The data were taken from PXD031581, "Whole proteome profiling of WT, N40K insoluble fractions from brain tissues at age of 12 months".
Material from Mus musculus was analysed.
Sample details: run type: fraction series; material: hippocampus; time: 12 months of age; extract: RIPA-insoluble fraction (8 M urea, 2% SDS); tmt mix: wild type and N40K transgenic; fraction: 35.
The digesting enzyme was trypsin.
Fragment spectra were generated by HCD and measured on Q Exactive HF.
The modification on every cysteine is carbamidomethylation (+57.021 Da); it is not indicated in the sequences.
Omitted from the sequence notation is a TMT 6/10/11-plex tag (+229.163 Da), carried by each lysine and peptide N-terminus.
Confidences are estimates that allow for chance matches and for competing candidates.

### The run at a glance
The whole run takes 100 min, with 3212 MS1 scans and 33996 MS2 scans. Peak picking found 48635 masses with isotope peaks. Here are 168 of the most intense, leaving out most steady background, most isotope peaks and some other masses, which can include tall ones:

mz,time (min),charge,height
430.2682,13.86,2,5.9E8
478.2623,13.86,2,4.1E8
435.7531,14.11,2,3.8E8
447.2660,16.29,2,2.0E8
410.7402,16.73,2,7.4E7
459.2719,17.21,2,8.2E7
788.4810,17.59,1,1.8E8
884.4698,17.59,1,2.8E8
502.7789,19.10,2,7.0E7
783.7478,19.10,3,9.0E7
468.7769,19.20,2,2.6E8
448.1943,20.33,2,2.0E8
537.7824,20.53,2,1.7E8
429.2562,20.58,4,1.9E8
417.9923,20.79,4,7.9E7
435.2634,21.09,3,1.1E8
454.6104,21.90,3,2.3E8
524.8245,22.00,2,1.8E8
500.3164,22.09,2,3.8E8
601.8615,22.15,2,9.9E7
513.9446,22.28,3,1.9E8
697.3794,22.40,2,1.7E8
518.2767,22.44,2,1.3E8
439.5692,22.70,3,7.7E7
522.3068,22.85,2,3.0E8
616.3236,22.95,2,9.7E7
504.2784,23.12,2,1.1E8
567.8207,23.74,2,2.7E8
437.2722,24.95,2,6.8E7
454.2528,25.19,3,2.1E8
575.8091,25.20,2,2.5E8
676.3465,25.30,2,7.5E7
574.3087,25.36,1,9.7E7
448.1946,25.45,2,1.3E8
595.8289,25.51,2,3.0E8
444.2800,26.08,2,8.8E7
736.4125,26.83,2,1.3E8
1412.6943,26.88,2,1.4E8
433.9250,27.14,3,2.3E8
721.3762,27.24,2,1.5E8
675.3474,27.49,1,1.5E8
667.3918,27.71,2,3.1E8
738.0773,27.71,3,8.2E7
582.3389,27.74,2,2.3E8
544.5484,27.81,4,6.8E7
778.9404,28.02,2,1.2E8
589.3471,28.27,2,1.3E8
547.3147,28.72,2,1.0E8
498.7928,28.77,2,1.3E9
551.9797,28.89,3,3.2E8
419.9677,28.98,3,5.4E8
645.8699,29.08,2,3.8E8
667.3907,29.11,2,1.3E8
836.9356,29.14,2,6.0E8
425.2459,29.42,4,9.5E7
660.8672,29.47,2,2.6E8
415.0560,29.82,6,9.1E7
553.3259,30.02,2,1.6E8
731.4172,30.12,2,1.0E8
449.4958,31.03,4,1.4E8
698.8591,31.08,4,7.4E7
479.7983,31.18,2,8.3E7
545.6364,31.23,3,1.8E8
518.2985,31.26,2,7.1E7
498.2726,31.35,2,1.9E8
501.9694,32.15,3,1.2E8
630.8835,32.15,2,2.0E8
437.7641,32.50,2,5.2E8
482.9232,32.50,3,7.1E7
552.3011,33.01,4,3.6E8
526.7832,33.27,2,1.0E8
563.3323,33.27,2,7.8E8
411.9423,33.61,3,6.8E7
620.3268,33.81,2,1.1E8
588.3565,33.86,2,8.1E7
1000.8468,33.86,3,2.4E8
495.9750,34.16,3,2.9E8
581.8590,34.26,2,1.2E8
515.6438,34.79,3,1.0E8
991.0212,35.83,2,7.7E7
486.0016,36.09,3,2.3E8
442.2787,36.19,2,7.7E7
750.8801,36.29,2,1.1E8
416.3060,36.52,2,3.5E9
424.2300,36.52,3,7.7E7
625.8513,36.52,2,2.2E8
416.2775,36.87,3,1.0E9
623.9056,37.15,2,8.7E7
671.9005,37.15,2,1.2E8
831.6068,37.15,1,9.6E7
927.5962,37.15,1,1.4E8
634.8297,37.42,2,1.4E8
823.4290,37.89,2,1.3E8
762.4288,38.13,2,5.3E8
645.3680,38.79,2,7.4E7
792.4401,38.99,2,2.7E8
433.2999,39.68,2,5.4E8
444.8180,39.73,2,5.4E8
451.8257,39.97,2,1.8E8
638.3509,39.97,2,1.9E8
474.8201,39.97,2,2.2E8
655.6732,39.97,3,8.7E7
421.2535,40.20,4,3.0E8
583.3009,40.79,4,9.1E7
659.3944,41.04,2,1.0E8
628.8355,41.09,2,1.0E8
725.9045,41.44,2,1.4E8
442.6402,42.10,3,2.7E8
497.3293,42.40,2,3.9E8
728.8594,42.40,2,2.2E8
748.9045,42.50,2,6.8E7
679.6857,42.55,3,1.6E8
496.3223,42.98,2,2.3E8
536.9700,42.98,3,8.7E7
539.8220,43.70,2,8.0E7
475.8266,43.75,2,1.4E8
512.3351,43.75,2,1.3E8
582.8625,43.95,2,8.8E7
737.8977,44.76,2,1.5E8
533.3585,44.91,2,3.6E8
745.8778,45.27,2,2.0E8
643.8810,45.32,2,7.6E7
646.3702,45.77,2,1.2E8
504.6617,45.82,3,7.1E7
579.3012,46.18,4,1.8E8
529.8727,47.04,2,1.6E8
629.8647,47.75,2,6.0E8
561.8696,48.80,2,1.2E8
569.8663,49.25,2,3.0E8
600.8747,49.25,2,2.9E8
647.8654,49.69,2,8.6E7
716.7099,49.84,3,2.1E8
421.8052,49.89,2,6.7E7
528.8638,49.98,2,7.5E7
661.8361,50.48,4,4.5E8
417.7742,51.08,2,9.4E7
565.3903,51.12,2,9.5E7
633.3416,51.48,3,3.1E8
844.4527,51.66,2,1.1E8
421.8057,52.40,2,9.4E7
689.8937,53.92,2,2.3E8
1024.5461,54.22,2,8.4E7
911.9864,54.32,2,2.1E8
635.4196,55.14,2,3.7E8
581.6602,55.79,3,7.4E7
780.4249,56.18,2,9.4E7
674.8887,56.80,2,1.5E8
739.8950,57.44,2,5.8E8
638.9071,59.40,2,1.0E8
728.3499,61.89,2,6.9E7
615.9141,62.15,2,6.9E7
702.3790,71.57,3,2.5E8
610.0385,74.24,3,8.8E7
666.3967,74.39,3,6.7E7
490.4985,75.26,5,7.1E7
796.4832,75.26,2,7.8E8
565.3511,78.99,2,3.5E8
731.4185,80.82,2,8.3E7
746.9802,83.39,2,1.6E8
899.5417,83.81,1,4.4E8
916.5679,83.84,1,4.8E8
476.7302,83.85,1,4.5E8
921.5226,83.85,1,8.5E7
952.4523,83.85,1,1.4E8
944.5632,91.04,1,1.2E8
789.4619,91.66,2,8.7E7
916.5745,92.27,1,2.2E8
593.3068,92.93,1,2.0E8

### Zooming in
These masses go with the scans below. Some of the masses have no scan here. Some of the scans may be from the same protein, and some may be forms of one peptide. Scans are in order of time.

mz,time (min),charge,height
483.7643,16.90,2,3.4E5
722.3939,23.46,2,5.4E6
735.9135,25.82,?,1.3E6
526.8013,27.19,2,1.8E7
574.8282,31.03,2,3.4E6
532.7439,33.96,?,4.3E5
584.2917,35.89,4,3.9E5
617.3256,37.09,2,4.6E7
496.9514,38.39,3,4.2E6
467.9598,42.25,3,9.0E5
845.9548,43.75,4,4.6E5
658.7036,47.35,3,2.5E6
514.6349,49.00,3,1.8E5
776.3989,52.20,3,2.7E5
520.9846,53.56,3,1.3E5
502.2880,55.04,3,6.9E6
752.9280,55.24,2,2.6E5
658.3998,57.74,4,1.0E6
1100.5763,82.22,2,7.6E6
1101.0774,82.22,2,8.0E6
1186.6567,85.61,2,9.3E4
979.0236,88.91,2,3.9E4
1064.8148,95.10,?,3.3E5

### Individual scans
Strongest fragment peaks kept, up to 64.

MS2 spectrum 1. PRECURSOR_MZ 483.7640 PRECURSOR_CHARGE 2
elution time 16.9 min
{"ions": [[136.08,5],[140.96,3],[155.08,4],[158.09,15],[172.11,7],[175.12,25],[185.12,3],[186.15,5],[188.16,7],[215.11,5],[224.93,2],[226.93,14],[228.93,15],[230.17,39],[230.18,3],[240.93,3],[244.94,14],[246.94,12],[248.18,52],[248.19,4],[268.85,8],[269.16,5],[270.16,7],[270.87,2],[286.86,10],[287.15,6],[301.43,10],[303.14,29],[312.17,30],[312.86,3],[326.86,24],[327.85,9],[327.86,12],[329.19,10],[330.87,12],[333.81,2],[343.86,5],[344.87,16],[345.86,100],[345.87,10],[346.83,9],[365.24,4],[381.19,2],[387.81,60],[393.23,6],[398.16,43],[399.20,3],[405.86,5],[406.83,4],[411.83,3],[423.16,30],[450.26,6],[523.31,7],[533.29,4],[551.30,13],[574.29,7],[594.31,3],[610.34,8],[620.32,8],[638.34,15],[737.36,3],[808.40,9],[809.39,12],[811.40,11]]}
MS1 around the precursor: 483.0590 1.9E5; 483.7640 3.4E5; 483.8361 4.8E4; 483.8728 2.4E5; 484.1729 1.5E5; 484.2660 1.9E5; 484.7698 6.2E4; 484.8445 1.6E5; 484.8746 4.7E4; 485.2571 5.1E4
Candidates, best first:
1. YGTSPGR (60%)
Source protein: Breast cancer anti-estrogen resistance protein 3 homolog (Bcar3, Q9QZK2), if the peptide is right
Annotation:
175.12  y1
329.19  y3
574.29  y6
393.23  b1
450.26  b2
551.30  b3
638.34  b4
158.09  y1-NH3
215.11  y2-NH3
312.17  y3-NH3
399.20  y4-NH3
533.29  b3-H2O
620.32  b4-H2O
365.24  a1
523.31  a3
610.34  a4
136.08  imm. Y
230.17  cleaved tag

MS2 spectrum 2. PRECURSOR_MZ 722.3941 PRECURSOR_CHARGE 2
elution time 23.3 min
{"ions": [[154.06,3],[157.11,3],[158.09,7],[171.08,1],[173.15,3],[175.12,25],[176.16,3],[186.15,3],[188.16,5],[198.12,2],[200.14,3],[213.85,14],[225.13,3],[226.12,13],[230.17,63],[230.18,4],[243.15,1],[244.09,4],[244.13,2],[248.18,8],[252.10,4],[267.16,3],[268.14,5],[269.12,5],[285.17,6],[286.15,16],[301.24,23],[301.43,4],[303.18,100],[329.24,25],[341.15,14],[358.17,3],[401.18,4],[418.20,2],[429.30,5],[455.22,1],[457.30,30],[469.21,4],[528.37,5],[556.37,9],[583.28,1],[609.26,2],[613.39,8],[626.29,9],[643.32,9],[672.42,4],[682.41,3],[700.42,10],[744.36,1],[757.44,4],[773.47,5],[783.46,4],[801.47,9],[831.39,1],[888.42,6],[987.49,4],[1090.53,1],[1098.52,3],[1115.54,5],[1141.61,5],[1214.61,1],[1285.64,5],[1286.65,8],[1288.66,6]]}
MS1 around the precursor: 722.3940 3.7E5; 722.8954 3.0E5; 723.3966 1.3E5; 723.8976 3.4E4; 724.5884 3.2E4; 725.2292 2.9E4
Candidates, best first:
1. VQVGSTPQDQR (99%)
Source protein: Sphingomyelin phosphodiesterase 3 (Smpd3, Q9JJY3)
Annotation:
175.12  y1
303.18  y2
418.20  y3
643.32  y5
744.36  y6
831.39  y7
888.42  y8
987.49  y9
1115.54  y10
329.24  b1
457.30  b2
556.37  b3
613.39  b4
700.42  b5
801.47  b6
1141.61  b9
157.11  y1-H2O
158.09  y1-NH3
285.17  y2-H2O
286.15  y2-NH3
401.18  y3-NH3
626.29  y5-NH3
1098.52  y10-NH3
682.41  b5-H2O
783.46  b6-H2O
301.24  a1
429.30  a2
528.37  a3
672.42  a5
773.47  a6
198.12  internal PQ-CO
226.12  internal PQ
244.09  internal QD
244.13  internal VGS
341.15  internal PQD
469.21  internal PQDQ
230.17  cleaved tag

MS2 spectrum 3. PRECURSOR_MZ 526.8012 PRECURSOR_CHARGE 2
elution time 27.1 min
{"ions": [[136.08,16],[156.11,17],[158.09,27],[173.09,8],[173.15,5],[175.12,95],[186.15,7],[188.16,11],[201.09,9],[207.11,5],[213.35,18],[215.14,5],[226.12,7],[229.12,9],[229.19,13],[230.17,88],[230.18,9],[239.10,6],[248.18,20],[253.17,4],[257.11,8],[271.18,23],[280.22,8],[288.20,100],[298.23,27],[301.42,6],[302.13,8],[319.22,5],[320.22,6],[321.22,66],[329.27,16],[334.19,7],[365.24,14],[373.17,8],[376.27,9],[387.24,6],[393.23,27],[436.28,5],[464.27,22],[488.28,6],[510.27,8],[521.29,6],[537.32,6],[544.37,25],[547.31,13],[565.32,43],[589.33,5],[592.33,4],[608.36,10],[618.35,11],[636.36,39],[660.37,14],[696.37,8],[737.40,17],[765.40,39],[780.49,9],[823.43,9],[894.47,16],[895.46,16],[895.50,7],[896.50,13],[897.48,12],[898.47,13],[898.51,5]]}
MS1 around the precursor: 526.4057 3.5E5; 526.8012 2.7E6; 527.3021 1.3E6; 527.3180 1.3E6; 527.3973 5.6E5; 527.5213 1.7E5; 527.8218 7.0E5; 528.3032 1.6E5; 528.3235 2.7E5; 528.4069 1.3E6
Candidates, best first:
1. YATAEIR (99%)
Source protein: Ganglioside-induced differentiation-associated protein 1-like 1 (Gdap1l1, Q8VE33)
Annotation:
175.12  y1
288.20  y2
488.28  y4
589.33  y5
660.37  y6
393.23  b1
464.27  b2
565.32  b3
636.36  b4
765.40  b5
158.09  y1-NH3
271.18  y2-NH3
547.31  b3-H2O
618.35  b4-H2O
365.24  a1
436.28  a2
537.32  a3
608.36  a4
737.40  a5
173.09  internal AT
201.09  internal AE
302.13  internal TAE
373.17  internal ATAE
136.08  imm. Y
230.17  cleaved tag

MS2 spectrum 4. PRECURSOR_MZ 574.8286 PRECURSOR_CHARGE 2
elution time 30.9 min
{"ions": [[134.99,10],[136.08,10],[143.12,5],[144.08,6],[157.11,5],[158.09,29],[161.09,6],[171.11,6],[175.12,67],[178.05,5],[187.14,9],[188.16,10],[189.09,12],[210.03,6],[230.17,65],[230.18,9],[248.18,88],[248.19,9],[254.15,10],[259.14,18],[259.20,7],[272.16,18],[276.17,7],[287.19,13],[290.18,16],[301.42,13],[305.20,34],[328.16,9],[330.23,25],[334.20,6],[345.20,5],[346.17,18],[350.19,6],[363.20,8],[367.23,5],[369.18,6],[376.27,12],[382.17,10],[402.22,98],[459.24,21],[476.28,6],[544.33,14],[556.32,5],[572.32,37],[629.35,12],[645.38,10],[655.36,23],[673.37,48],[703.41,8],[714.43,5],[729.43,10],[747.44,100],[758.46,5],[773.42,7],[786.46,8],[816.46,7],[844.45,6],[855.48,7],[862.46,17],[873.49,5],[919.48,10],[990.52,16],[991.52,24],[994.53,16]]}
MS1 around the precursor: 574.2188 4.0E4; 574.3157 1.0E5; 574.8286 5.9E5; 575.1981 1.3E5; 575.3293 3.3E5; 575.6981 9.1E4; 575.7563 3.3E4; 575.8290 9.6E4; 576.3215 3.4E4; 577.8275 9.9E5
Candidates, best first:
1. GN(deam)GLTISTR (99%)
Source protein: Laminin subunit alpha-1 (Lama1, P19137)
Annotation:
175.12  y1
276.17  y2
363.20  y3
476.28  y4
747.44  y7
862.46  y8
287.19  b1
402.22  b2
459.24  b3
572.32  b4
673.37  b5
786.46  b6
873.49  b7
157.11  y1-H2O
158.09  y1-NH3
259.14  y2-NH3
346.17  y3-NH3
729.43  y7-H2O
844.45  y8-H2O
655.36  b5-H2O
855.48  b7-H2O
259.20  a1
544.33  a4
645.38  a5
758.46  a6
143.12  internal GL-CO
161.09  internal ST-CO
171.11  internal GL
189.09  internal ST
254.15  internal GLT-H2O
272.16  internal GLT
230.17  cleaved tag

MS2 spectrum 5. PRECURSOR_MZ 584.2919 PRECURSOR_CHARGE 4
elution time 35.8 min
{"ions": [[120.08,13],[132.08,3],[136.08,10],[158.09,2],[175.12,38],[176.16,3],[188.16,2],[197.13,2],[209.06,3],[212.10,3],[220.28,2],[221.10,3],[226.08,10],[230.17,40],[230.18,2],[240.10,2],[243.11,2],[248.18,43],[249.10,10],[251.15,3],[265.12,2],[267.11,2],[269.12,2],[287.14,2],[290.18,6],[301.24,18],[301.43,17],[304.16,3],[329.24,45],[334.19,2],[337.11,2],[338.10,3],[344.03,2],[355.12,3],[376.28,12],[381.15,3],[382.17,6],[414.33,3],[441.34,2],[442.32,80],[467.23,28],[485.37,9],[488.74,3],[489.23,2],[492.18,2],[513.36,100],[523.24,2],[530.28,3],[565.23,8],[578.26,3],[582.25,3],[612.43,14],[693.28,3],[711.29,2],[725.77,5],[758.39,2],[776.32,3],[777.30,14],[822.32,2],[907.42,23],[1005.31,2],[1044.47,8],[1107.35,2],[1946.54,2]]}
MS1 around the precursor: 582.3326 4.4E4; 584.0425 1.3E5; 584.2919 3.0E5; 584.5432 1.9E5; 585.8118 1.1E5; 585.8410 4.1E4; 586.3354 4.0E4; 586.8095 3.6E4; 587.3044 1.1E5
Candidates, best first:
1. VLAVNQENEHLM(ox)EDYER (90%)
Source protein: Alpha-actinin-4 (Actn4, P57780)
Annotation:
175.12  y1
304.16  y2
467.23  y3
582.25  y4
711.29  y5
329.24  b1
442.32  b2
513.36  b3
612.43  b4
158.09  y1-NH3
287.14  y2-NH3
565.23  y4-NH3
693.28  y5-H2O
907.42  y7-CH4SO
1044.47  y8-CH4SO
301.24  a1
414.33  a2
485.37  a3
243.11  internal NQ
249.10  internal EH-H2O
251.15  internal HL
267.11  internal EH
381.15  internal NEH
136.08  imm. Y
230.17  cleaved tag

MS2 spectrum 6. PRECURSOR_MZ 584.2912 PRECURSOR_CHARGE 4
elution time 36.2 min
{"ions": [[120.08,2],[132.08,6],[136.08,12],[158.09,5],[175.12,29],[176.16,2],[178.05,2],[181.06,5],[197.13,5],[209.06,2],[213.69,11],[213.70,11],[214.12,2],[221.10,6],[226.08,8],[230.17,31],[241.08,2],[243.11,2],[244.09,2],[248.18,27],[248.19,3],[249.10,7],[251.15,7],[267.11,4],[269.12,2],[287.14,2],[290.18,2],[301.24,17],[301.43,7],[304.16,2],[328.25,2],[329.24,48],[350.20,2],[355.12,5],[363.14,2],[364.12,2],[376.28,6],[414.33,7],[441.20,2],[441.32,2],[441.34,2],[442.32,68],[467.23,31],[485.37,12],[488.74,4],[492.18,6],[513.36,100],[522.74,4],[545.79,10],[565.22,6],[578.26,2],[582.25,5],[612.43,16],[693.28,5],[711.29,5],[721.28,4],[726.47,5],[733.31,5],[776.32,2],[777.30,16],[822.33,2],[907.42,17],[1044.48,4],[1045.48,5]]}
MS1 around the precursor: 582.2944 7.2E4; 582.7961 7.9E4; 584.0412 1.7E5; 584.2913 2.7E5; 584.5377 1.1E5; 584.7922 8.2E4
Same precursor as scan 5 and at about the same time. Recurring here: scan 5's b2, b3, b4, y1, y2, y3, y4 and y5.
Candidates, best first:
1. VLAVNQENEHLM(ox)EDYER (90%)
Source protein: Alpha-actinin-4 (Actn4, P57780)
Annotation:
175.12  y1
304.16  y2
467.23  y3
582.25  y4
711.29  y5
329.24  b1
442.32  b2
513.36  b3
612.43  b4
726.47  b5
158.09  y1-NH3
287.14  y2-NH3
565.22  y4-NH3
693.28  y5-H2O
907.42  y7-CH4SO
1044.48  y8-CH4SO
301.24  a1
414.33  a2
485.37  a3
214.12  internal VN
226.08  internal EN-H2O
243.11  internal NQ
244.09  internal EN
249.10  internal EH-H2O
251.15  internal HL
267.11  internal EH
136.08  imm. Y
230.17  cleaved tag
1045.48  y8-CH4SO isotope

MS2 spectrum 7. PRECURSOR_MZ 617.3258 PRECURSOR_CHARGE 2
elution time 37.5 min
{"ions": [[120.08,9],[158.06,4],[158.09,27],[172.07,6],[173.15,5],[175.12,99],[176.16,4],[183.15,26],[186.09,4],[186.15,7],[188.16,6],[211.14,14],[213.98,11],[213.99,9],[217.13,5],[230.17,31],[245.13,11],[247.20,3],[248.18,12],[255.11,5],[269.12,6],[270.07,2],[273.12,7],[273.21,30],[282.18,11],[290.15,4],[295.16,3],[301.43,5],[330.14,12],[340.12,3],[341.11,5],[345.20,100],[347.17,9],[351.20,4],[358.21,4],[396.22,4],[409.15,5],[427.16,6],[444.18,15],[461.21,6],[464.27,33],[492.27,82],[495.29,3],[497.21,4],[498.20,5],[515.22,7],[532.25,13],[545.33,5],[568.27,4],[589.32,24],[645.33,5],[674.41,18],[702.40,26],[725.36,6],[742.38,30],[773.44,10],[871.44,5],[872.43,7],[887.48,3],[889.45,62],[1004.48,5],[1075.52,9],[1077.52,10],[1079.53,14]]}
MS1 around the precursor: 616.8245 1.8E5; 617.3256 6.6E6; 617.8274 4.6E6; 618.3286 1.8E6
Candidates, best first:
1. DFPIANGDR (99%)
Source protein: Carbonic anhydrase 2 (Ca2, P00920)
Annotation:
175.12  y1
290.15  y2
347.17  y3
461.21  y4
532.25  y5
645.33  y6
742.38  y7
889.45  y8
345.20  b1
492.27  b2
589.32  b3
702.40  b4
773.44  b5
887.48  b6
158.09  y1-NH3
273.12  y2-NH3
330.14  y3-NH3
444.18  y4-NH3
515.22  y5-NH3
725.36  y7-NH3
871.44  y8-H2O
872.43  y8-NH3
464.27  a2
674.41  a4
172.07  internal NG
183.15  internal PI-CO
186.09  internal AN
211.14  internal PI
217.13  internal FP-CO
245.13  internal FP
282.18  internal PIA
358.21  internal FPI
396.22  internal PIAN
568.27  internal PIANGD
120.08  imm. F
230.17  cleaved tag

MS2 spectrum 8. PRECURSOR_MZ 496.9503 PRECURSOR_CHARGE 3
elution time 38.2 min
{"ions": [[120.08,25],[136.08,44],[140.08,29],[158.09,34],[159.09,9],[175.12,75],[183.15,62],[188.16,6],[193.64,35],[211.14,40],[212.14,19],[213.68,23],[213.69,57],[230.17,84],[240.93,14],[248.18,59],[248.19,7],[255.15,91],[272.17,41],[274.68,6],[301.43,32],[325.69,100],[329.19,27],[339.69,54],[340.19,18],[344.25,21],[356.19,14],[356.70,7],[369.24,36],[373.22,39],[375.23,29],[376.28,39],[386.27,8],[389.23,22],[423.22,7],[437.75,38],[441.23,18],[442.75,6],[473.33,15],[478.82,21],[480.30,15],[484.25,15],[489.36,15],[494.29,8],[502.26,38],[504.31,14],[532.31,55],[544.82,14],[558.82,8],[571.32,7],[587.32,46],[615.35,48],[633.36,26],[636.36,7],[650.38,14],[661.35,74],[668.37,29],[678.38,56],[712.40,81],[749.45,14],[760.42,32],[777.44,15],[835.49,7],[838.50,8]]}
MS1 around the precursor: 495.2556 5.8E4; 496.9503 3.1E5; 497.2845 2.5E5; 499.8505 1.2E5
Candidates, best first:
1. RYEVPLETPR (99%)
Source protein: Lysosomal alpha-glucosidase (Gaa, P70699)
Annotation:
175.12  y1
272.17  y2
373.22  y3
502.26  y4
615.35  y5
712.40  y6
356.70  y6++
386.27  b1
193.64  b1++
678.38  b3
339.69  b3++
777.44  b4
389.23  b4++
437.75  b5++
494.29  b6++
558.82  b7++
158.09  y1-NH3
255.15  y2-NH3
356.19  y3-NH3
484.25  y4-H2O
532.31  b2-NH3
661.35  b3-NH3
760.42  b4-NH3
650.38  a3
749.45  a4
183.15  internal PL-CO
211.14  internal PL
340.19  internal PLE
441.23  internal PLET
136.08  imm. Y
230.17  cleaved tag

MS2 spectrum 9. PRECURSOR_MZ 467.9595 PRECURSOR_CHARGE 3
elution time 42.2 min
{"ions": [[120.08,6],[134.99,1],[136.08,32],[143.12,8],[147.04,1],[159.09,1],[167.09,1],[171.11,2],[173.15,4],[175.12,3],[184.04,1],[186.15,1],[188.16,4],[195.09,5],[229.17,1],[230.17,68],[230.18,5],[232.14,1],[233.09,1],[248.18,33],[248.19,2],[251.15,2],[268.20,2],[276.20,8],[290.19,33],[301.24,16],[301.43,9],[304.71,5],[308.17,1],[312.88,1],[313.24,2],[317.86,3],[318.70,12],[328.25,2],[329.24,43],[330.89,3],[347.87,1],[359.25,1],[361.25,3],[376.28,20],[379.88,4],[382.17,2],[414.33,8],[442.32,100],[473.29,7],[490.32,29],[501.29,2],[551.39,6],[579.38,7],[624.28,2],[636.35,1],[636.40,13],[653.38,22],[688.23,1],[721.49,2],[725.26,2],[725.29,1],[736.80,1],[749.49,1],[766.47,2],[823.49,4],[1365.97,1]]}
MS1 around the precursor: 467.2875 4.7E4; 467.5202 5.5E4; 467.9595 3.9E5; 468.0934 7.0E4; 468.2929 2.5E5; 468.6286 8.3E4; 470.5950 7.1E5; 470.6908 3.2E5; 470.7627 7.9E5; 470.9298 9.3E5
Candidates, best first:
1. VLHGLYNK (99%)
Source protein: AP-4 complex accessory subunit RUSC2 (Rusc2, Q80U22)
Annotation:
376.28  y1
490.32  y2
653.38  y3
766.47  y4
823.49  y5
329.24  b1
442.32  b2
579.38  b3
290.19  b3++
636.40  b4
318.70  b4++
749.49  b5
359.25  y1-NH3
473.29  y2-NH3
636.35  y3-NH3
301.24  a1
414.33  a2
551.39  a3
721.49  a5
143.12  internal GL-CO
167.09  internal HG-CO
171.11  internal GL
195.09  internal HG
251.15  internal LH
308.17  internal LHG
136.08  imm. Y
230.17  cleaved tag

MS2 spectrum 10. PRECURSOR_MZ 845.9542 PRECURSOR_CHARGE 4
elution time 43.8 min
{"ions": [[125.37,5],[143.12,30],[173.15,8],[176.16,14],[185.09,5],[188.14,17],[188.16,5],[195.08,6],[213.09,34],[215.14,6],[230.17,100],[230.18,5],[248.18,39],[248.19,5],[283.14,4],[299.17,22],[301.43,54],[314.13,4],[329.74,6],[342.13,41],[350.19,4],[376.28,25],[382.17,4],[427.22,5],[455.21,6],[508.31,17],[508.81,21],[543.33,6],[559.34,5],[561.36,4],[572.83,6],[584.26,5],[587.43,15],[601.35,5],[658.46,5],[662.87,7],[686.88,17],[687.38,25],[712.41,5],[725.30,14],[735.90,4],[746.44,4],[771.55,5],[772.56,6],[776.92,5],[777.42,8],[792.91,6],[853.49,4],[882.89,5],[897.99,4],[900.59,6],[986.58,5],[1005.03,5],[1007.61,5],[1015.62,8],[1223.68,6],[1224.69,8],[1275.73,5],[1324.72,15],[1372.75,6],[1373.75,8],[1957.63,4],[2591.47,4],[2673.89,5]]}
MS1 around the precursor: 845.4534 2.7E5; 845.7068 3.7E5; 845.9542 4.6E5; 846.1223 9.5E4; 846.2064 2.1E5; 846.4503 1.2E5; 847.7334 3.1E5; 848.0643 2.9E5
Candidates, best first:
1. KAIEDEGGNPDEIEVTSECNKK as its M+2 isotope (99%)
Source protein: Scaffold attachment factor B1 (Safb, D3YXK2)
Annotation:
376.28  y1
1007.61  y4
1223.68  y6
1324.72  y7
662.87  y7++
712.41  y8++
776.92  y9++
897.99  y11++
587.43  b1
658.46  b2
329.74  b2++
771.55  b3
900.59  b4
1015.62  b5
508.31  b5++
572.83  b6++
601.35  b7++
1372.75  b9
686.88  b9++
792.91  b11++
342.13  internal PDE
455.21  internal PDEI
584.26  internal PDEIE
230.17  cleaved tag
508.81  b5++ isotope
687.38  b9++ isotope
772.56  b3 isotope
777.42  y9++ isotope
1224.69  y6 isotope
1373.75  b9 isotope

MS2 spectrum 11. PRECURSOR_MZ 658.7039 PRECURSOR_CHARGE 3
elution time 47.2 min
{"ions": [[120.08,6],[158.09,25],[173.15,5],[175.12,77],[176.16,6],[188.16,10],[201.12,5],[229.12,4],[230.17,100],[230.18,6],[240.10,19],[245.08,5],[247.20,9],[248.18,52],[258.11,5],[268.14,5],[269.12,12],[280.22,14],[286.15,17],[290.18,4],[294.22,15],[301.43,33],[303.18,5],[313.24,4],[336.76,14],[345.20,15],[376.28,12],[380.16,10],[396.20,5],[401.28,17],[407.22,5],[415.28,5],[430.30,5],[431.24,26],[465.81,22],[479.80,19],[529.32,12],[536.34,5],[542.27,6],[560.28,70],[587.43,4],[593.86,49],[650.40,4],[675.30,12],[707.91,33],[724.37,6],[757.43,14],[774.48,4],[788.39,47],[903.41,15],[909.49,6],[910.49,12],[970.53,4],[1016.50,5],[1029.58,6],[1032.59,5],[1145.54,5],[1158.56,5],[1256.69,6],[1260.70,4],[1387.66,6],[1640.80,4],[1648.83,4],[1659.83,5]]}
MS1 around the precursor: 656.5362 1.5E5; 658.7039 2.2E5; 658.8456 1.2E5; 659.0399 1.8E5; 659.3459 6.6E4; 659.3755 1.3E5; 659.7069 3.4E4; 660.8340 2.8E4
Candidates, best first:
1. KLEELDLDEQQR (99%)
Source protein: Dual specificity mitogen-activated protein kinase kinase 2 (Map2k2, Q63932)
Annotation:
175.12  y1
303.18  y2
431.24  y3
560.28  y4
675.30  y5
788.39  y6
903.41  y7
1016.50  y8
1145.54  y9
1387.66  y11
587.43  b1
294.22  b1++
415.28  b3++
479.80  b4++
536.34  b5++
593.86  b6++
650.40  b7++
707.91  b8++
158.09  y1-NH3
286.15  y2-NH3
542.27  y4-H2O
201.12  internal LD-CO
229.12  internal LD
240.10  internal EQ-H2O
245.08  internal DE
258.11  internal EQ
230.17  cleaved tag

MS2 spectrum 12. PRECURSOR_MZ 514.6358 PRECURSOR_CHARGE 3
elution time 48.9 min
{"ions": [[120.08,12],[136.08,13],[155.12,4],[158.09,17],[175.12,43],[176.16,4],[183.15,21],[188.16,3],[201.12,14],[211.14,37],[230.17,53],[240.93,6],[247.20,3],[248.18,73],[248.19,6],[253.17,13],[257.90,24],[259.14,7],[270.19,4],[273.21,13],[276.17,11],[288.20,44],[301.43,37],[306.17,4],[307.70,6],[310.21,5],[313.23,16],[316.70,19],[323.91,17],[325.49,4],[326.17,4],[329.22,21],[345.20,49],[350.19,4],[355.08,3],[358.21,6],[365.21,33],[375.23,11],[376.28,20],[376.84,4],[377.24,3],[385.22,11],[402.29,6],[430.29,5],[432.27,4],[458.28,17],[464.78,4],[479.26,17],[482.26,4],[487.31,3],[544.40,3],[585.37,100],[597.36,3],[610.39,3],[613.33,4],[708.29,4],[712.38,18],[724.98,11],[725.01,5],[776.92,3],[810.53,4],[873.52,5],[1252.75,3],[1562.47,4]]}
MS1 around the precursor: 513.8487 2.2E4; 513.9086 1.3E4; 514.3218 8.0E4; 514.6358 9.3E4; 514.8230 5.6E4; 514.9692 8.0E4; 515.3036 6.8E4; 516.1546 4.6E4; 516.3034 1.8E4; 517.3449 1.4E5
Candidates, best first:
1. DLRDLDPIVTR (99%)
Source protein: Laminin subunit alpha-1 (Lama1, P19137)
Annotation:
175.12  y1
276.17  y2
375.23  y3
585.37  y5
345.20  b1
458.28  b2
307.70  b3++
365.21  b4++
479.26  b6++
158.09  y1-NH3
259.14  y2-NH3
358.21  y3-NH3
597.36  b3-NH3
712.38  b4-NH3
430.29  a2
310.21  internal PIV
326.17  internal LDP
385.22  internal LRD
230.17  cleaved tag

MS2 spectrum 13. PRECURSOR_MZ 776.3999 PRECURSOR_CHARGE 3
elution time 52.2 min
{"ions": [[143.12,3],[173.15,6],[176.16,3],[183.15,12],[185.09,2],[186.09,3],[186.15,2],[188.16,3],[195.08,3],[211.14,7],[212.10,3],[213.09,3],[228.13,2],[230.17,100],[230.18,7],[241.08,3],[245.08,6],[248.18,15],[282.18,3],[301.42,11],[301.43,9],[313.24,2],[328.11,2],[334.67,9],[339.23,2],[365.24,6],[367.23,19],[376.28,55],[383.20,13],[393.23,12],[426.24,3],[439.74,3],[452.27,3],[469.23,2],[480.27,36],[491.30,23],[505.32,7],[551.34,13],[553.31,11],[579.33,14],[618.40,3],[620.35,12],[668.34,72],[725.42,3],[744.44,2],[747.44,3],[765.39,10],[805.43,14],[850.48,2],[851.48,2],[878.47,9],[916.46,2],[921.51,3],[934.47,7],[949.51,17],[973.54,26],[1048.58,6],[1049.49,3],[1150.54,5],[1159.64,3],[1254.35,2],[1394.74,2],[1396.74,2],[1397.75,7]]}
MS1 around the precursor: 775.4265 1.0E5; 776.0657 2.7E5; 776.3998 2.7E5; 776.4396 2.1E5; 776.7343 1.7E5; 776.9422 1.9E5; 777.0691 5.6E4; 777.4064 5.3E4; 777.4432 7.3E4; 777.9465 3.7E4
Candidates, best first:
1. HWDPLAVQTDEGQEDK as its M+1 isotope (99%)
Source protein: Breast cancer anti-estrogen resistance protein 3 homolog (Bcar3, Q9QZK2)
Annotation:
376.28  y1
491.30  y2
620.35  y3
805.43  y5
934.47  y6
1049.49  y7
1150.54  y8
367.23  b1
553.31  b2
668.34  b3
334.67  b3++
765.39  b4
383.20  b4++
878.47  b5
439.74  b5++
949.51  b6
1048.58  b7
916.46  y6-H2O
339.23  a1
850.48  a5
921.51  a6
183.15  internal PL-CO
185.09  internal DP-CO
186.09  internal GQ
211.14  internal PL
213.09  internal DP
228.13  internal VQ
245.08  internal DE
282.18  internal PLA
230.17  cleaved tag
851.48  a5 isotope

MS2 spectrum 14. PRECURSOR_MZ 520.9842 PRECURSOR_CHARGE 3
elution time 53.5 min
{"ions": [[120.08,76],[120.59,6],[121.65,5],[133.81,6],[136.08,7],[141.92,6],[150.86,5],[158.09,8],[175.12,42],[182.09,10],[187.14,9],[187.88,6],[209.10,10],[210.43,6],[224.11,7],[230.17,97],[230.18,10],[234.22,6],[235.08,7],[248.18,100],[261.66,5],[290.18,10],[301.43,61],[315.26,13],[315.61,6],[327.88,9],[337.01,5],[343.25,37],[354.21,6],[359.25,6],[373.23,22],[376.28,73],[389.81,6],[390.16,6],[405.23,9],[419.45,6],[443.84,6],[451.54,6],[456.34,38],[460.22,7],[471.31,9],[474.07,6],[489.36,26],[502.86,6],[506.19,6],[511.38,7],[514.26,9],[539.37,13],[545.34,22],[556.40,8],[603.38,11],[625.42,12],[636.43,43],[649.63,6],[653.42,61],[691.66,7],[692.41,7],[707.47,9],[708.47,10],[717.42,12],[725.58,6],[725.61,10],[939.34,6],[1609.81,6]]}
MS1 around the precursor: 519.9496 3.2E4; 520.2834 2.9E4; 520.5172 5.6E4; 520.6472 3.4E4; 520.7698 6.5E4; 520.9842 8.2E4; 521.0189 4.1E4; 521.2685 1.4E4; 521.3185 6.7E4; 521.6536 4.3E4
Candidates, best first:
1. LLM(ox)NHAFIK (99%)
Source protein: Dual specificity mitogen-activated protein kinase kinase 2 (Map2k2, Q63932)
Annotation:
376.28  y1
489.36  y2
636.43  y3
707.47  y4
343.25  b1
456.34  b2
603.38  b3
717.42  b4
359.25  y1-NH3
539.37  b3-CH4SO
653.42  b4-CH4SO
315.26  a1
120.08  imm. F
230.17  cleaved tag

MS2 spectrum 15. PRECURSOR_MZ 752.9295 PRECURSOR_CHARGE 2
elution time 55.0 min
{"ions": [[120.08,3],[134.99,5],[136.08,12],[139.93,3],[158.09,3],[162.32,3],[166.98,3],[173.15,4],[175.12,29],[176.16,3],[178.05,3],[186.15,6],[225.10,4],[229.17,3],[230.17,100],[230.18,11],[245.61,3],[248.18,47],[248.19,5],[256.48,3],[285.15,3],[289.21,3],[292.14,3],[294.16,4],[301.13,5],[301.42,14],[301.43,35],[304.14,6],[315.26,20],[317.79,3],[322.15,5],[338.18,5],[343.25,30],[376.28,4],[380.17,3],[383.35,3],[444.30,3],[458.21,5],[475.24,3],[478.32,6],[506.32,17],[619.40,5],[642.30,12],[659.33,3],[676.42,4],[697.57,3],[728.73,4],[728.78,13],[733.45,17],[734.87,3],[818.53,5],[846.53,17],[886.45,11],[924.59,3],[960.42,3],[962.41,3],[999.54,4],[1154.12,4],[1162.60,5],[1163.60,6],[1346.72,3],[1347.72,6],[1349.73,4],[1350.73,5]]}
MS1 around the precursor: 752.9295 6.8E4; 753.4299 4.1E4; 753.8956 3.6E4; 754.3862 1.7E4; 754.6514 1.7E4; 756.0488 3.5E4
Candidates, best first:
1. LYLGGLPSHYR (99%)
Source protein: Laminin subunit alpha-1 (Lama1, P19137)
Annotation:
175.12  y1
338.18  y2
475.24  y3
659.33  y5
886.45  y8
999.54  y9
1162.60  y10
343.25  b1
506.32  b2
619.40  b3
676.42  b4
733.45  b5
846.53  b6
158.09  y1-NH3
458.21  y3-NH3
642.30  y5-NH3
315.26  a1
478.32  a2
818.53  a6
304.14  internal PSH-H2O
322.15  internal PSH
136.08  imm. Y
230.17  cleaved tag
1163.60  y10 isotope

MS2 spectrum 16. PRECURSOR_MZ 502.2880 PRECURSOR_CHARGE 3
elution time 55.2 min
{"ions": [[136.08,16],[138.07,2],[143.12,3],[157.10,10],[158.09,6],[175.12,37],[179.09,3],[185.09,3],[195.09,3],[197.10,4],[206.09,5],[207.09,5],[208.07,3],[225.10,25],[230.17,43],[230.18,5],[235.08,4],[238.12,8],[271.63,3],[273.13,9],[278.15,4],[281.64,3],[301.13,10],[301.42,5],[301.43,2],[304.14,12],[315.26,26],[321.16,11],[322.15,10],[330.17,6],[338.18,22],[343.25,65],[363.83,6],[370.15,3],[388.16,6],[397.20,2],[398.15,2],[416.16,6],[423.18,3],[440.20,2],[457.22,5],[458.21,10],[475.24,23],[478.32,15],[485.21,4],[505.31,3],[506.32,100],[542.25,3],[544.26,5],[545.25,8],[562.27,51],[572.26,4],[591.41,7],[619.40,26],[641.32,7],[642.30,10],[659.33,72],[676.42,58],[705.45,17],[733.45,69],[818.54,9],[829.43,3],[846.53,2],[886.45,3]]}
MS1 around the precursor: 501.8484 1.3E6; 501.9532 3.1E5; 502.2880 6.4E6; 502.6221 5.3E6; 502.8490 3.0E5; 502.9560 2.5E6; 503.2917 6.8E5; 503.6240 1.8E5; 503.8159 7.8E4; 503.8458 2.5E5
Same neutral mass as scan 15, in a different charge state and at about the same time. Shared peaks include that scan's b4, b5, b6, y1, y2, y3, y5 and y8.
Candidates, best first:
1. LYLGGLPSHYR (99%)
Source protein: Laminin subunit alpha-1 (Lama1, P19137)
Annotation:
175.12  y1
338.18  y2
475.24  y3
238.12  y3++
562.27  y4
281.64  y4++
659.33  y5
330.17  y5++
829.43  y7
886.45  y8
343.25  b1
506.32  b2
619.40  b3
676.42  b4
733.45  b5
846.53  b6
158.09  y1-NH3
321.16  y2-NH3
458.21  y3-NH3
544.26  y4-H2O
545.25  y4-NH3
641.32  y5-H2O
642.30  y5-NH3
315.26  a1
478.32  a2
591.41  a3
705.45  a5
818.54  a6
157.10  internal PS-CO
185.09  internal PS
197.10  internal SH-CO
207.09  internal SH-H2O
225.10  internal SH
273.13  internal HY-CO
301.13  internal HY
304.14  internal PSH-H2O
322.15  internal PSH
370.15  internal SHY-H2O
388.16  internal SHY
485.21  internal PSHY
136.08  imm. Y
230.17  cleaved tag

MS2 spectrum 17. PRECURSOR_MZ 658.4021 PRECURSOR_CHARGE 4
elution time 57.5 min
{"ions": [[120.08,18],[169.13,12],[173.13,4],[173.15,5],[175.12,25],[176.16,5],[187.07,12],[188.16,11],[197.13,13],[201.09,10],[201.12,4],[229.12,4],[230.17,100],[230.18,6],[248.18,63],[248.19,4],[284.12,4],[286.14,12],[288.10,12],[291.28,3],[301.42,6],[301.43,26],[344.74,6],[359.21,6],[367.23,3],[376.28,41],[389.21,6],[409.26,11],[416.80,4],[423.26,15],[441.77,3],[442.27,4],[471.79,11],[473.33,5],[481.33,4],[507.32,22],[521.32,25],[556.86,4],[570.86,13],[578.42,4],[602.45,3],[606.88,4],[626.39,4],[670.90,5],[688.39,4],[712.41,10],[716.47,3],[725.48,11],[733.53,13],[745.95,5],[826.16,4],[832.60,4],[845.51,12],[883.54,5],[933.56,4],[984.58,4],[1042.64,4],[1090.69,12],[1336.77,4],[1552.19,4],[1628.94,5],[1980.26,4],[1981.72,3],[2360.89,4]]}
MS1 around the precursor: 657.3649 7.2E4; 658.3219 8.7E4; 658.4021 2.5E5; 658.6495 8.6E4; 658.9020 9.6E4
Candidates, best first:
1. EKEPVVAETVEEVKK (99%)
Source protein: Large ribosomal subunit protein mL50 (Mrpl50, Q8VDT9)
Annotation:
376.28  y1
733.53  y2
832.60  y3
416.80  y3++
481.33  y4++
1090.69  y5
745.95  y9++
359.21  b1
716.47  b2
845.51  b3
423.26  b3++
471.79  b4++
521.32  b5++
570.86  b6++
670.90  b8++
712.41  b9-H2O++
230.17  cleaved tag

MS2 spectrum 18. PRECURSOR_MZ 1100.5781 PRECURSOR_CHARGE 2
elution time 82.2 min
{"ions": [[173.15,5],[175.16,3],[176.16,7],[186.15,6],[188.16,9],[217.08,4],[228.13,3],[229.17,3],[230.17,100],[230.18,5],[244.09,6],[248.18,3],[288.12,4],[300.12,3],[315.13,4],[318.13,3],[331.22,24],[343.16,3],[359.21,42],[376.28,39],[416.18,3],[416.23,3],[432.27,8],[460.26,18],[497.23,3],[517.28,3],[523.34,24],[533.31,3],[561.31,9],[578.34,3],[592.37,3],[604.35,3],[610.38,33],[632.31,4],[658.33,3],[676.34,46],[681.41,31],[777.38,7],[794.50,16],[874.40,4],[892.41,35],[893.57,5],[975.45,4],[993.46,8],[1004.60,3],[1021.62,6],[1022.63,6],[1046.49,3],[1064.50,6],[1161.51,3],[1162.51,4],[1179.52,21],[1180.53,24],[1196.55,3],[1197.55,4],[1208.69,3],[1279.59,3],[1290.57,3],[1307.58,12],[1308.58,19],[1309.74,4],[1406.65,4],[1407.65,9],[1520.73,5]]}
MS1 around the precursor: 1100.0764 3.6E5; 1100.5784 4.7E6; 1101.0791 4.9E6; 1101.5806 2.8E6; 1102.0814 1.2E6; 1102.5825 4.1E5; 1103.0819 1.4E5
Candidates, best first:
1. ETTDTDTADQVIASFK (99%)
Source protein: Alpha-actinin-4 (Actn4, P57780)
Annotation:
376.28  y1
523.34  y2
610.38  y3
681.41  y4
794.50  y5
893.57  y6
1021.62  y7
604.35  y9++
359.21  b1
460.26  b2
561.31  b3
676.34  b4
777.38  b5
892.41  b6
993.46  b7
1064.50  b8
1179.52  b9
1307.58  b10
1406.65  b11
592.37  y3-H2O
1004.60  y7-NH3
658.33  b4-H2O
874.40  b6-H2O
975.45  b7-H2O
1046.49  b8-H2O
1161.51  b9-H2O
331.22  a1
432.27  a2
533.31  a3
1279.59  a10
217.08  internal TD
228.13  internal QV
244.09  internal DQ
288.12  internal DTA
300.12  internal TTD-H2O
315.13  internal ADQ
318.13  internal TTD
343.16  internal DQV
416.18  internal TADQ
230.17  cleaved tag
1022.63  y7 isotope
1162.51  b9-H2O isotope
1180.53  b9 isotope
1308.58  b10 isotope

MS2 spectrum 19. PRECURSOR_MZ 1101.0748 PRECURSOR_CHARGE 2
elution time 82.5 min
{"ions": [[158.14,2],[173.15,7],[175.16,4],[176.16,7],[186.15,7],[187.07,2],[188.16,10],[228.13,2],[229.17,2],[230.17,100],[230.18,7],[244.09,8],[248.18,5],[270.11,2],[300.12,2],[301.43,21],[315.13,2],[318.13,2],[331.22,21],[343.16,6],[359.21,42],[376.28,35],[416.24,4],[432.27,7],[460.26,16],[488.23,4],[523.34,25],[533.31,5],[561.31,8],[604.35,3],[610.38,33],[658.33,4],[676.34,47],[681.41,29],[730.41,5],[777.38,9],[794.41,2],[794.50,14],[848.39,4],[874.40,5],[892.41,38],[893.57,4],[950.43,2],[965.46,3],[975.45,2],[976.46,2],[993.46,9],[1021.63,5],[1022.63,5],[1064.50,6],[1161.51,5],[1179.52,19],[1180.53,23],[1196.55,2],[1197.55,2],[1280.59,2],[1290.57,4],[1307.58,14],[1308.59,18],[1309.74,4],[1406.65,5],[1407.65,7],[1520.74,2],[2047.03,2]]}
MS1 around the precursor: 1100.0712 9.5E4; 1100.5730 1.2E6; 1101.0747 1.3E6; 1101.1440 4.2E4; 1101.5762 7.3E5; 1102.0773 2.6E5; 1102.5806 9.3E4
Candidates, best first:
1. ETTDTDTADQVIASFK as its M+1 isotope (90%)
Source protein: Alpha-actinin-4 (Actn4, P57780)
Annotation:
376.28  y1
523.34  y2
610.38  y3
681.41  y4
794.50  y5
893.57  y6
1021.63  y7
604.35  y9++
359.21  b1
460.26  b2
561.31  b3
676.34  b4
777.38  b5
892.41  b6
993.46  b7
1064.50  b8
1179.52  b9
1307.58  b10
1406.65  b11
658.33  b4-H2O
874.40  b6-H2O
975.45  b7-H2O
1161.51  b9-H2O
331.22  a1
432.27  a2
533.31  a3
965.46  a7
187.07  internal AD
228.13  internal QV
244.09  internal DQ
300.12  internal TTD-H2O
315.13  internal ADQ
318.13  internal TTD
343.16  internal DQV
230.17  cleaved tag
976.46  b7-H2O isotope
1022.63  y7 isotope
1180.53  b9 isotope
1308.59  b10 isotope
1407.65  b11 isotope

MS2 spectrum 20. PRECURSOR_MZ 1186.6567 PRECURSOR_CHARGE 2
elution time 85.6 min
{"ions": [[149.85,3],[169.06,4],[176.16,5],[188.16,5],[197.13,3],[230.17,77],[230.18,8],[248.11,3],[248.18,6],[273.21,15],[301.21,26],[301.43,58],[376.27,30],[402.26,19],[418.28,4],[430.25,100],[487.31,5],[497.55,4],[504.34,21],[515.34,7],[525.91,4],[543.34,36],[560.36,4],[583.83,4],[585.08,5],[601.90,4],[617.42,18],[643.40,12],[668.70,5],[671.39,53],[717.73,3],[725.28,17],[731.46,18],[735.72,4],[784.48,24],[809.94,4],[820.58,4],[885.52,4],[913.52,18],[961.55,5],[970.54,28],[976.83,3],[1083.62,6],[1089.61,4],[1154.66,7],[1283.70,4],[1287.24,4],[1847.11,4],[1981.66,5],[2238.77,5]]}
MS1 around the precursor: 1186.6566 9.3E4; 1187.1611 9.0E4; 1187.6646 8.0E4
Candidates, best first:
1. AEIQLEGIAEQTENLQK (99%)
Source protein: Laminin subunit alpha-1 (Lama1, P19137)
Annotation:
376.27  y1
504.34  y2
617.42  y3
731.46  y4
961.55  y6
1089.61  y7
301.21  b1
430.25  b2
543.34  b3
671.39  b4
784.48  b5
913.52  b6
970.54  b7
1083.62  b8
1154.66  b9
1283.70  b10
487.31  y2-NH3
273.21  a1
402.26  a2
515.34  a3
643.40  a4
885.52  a6
230.17  cleaved tag

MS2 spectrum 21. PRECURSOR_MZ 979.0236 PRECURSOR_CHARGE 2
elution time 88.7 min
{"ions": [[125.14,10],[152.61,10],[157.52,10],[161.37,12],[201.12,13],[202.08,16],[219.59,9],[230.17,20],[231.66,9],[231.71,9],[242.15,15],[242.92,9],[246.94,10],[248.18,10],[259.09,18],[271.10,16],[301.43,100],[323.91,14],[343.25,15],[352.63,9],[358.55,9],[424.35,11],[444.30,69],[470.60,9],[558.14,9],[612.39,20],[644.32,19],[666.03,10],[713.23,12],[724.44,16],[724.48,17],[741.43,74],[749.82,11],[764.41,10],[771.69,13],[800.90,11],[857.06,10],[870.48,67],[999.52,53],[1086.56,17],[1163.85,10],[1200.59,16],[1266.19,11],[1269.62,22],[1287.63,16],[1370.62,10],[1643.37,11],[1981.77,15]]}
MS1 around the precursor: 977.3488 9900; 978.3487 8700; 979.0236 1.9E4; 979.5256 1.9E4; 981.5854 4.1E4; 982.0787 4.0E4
Candidates, best first:
1. LTPAEEESNSLQLLSP (99%)
Source protein: Metaxin (Mtx3, D3YTP3)
Annotation:
343.25  b1
444.30  b2
612.39  b4
741.43  b5
870.48  b6
999.52  b7
1086.56  b8
1200.59  b9
1287.63  b10
1269.62  b10-H2O
201.12  internal SL
202.08  internal SN
242.15  internal LQ
259.09  internal EE
230.17  cleaved tag

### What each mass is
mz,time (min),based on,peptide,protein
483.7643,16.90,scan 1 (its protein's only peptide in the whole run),YGTSPGR (uncertain),"Bcar3, if the peptide is right (rests on one peptide)"
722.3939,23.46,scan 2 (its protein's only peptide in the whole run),VQVGSTPQDQR,Smpd3 (rests on one peptide)
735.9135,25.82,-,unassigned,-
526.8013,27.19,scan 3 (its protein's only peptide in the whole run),YATAEIR,Gdap1l1 (rests on one peptide)
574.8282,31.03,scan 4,GN(deam)GLTISTR,Lama1
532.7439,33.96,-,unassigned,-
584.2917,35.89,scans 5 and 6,VLAVNQENEHLM(ox)EDYER,Actn4
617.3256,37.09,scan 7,DFPIANGDR,Ca2
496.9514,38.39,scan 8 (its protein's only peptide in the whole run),RYEVPLETPR,Gaa (rests on one peptide)
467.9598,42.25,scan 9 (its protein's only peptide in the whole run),VLHGLYNK,Rusc2 (rests on one peptide)
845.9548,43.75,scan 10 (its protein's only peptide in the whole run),KAIEDEGGNPDEIEVTSECNKK as its M+2 isotope,Safb (rests on one peptide)
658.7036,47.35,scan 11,KLEELDLDEQQR,Map2k2
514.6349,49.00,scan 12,DLRDLDPIVTR,Lama1
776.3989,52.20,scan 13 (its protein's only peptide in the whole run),HWDPLAVQTDEGQEDK as its M+1 isotope,Bcar3 (rests on one peptide)
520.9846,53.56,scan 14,LLM(ox)NHAFIK,Map2k2
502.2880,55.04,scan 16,LYLGGLPSHYR,Lama1
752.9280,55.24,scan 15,LYLGGLPSHYR,Lama1
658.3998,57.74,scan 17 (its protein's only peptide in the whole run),EKEPVVAETVEEVKK,Mrpl50 (rests on one peptide)
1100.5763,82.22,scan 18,ETTDTDTADQVIASFK,Actn4
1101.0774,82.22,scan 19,ETTDTDTADQVIASFK as its M+1 isotope,Actn4
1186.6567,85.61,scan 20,AEIQLEGIAEQTENLQK,Lama1
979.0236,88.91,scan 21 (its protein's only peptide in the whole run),LTPAEEESNSLQLLSP,Mtx3 (rests on one peptide)
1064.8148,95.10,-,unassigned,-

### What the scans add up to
- Scans 4, 12, 15, 16 and 20: 4 peptides of Laminin subunit alpha-1 (Lama1, P19137). These scans cover residues 252-262, 621-629, 1622-1638 and 2844-2854 of its 3083 residues.
- Scans 5, 6, 18 and 19: 2 peptides of Alpha-actinin-4 (Actn4, P57780). These scans cover residues 285-301 and 839-854 of its 912 residues.
- Scans 11 and 14: 2 peptides of Dual specificity mitogen-activated protein kinase kinase 2 (Map2k2, Q63932). These scans cover residues 40-51 and 363-371 of its 401 residues.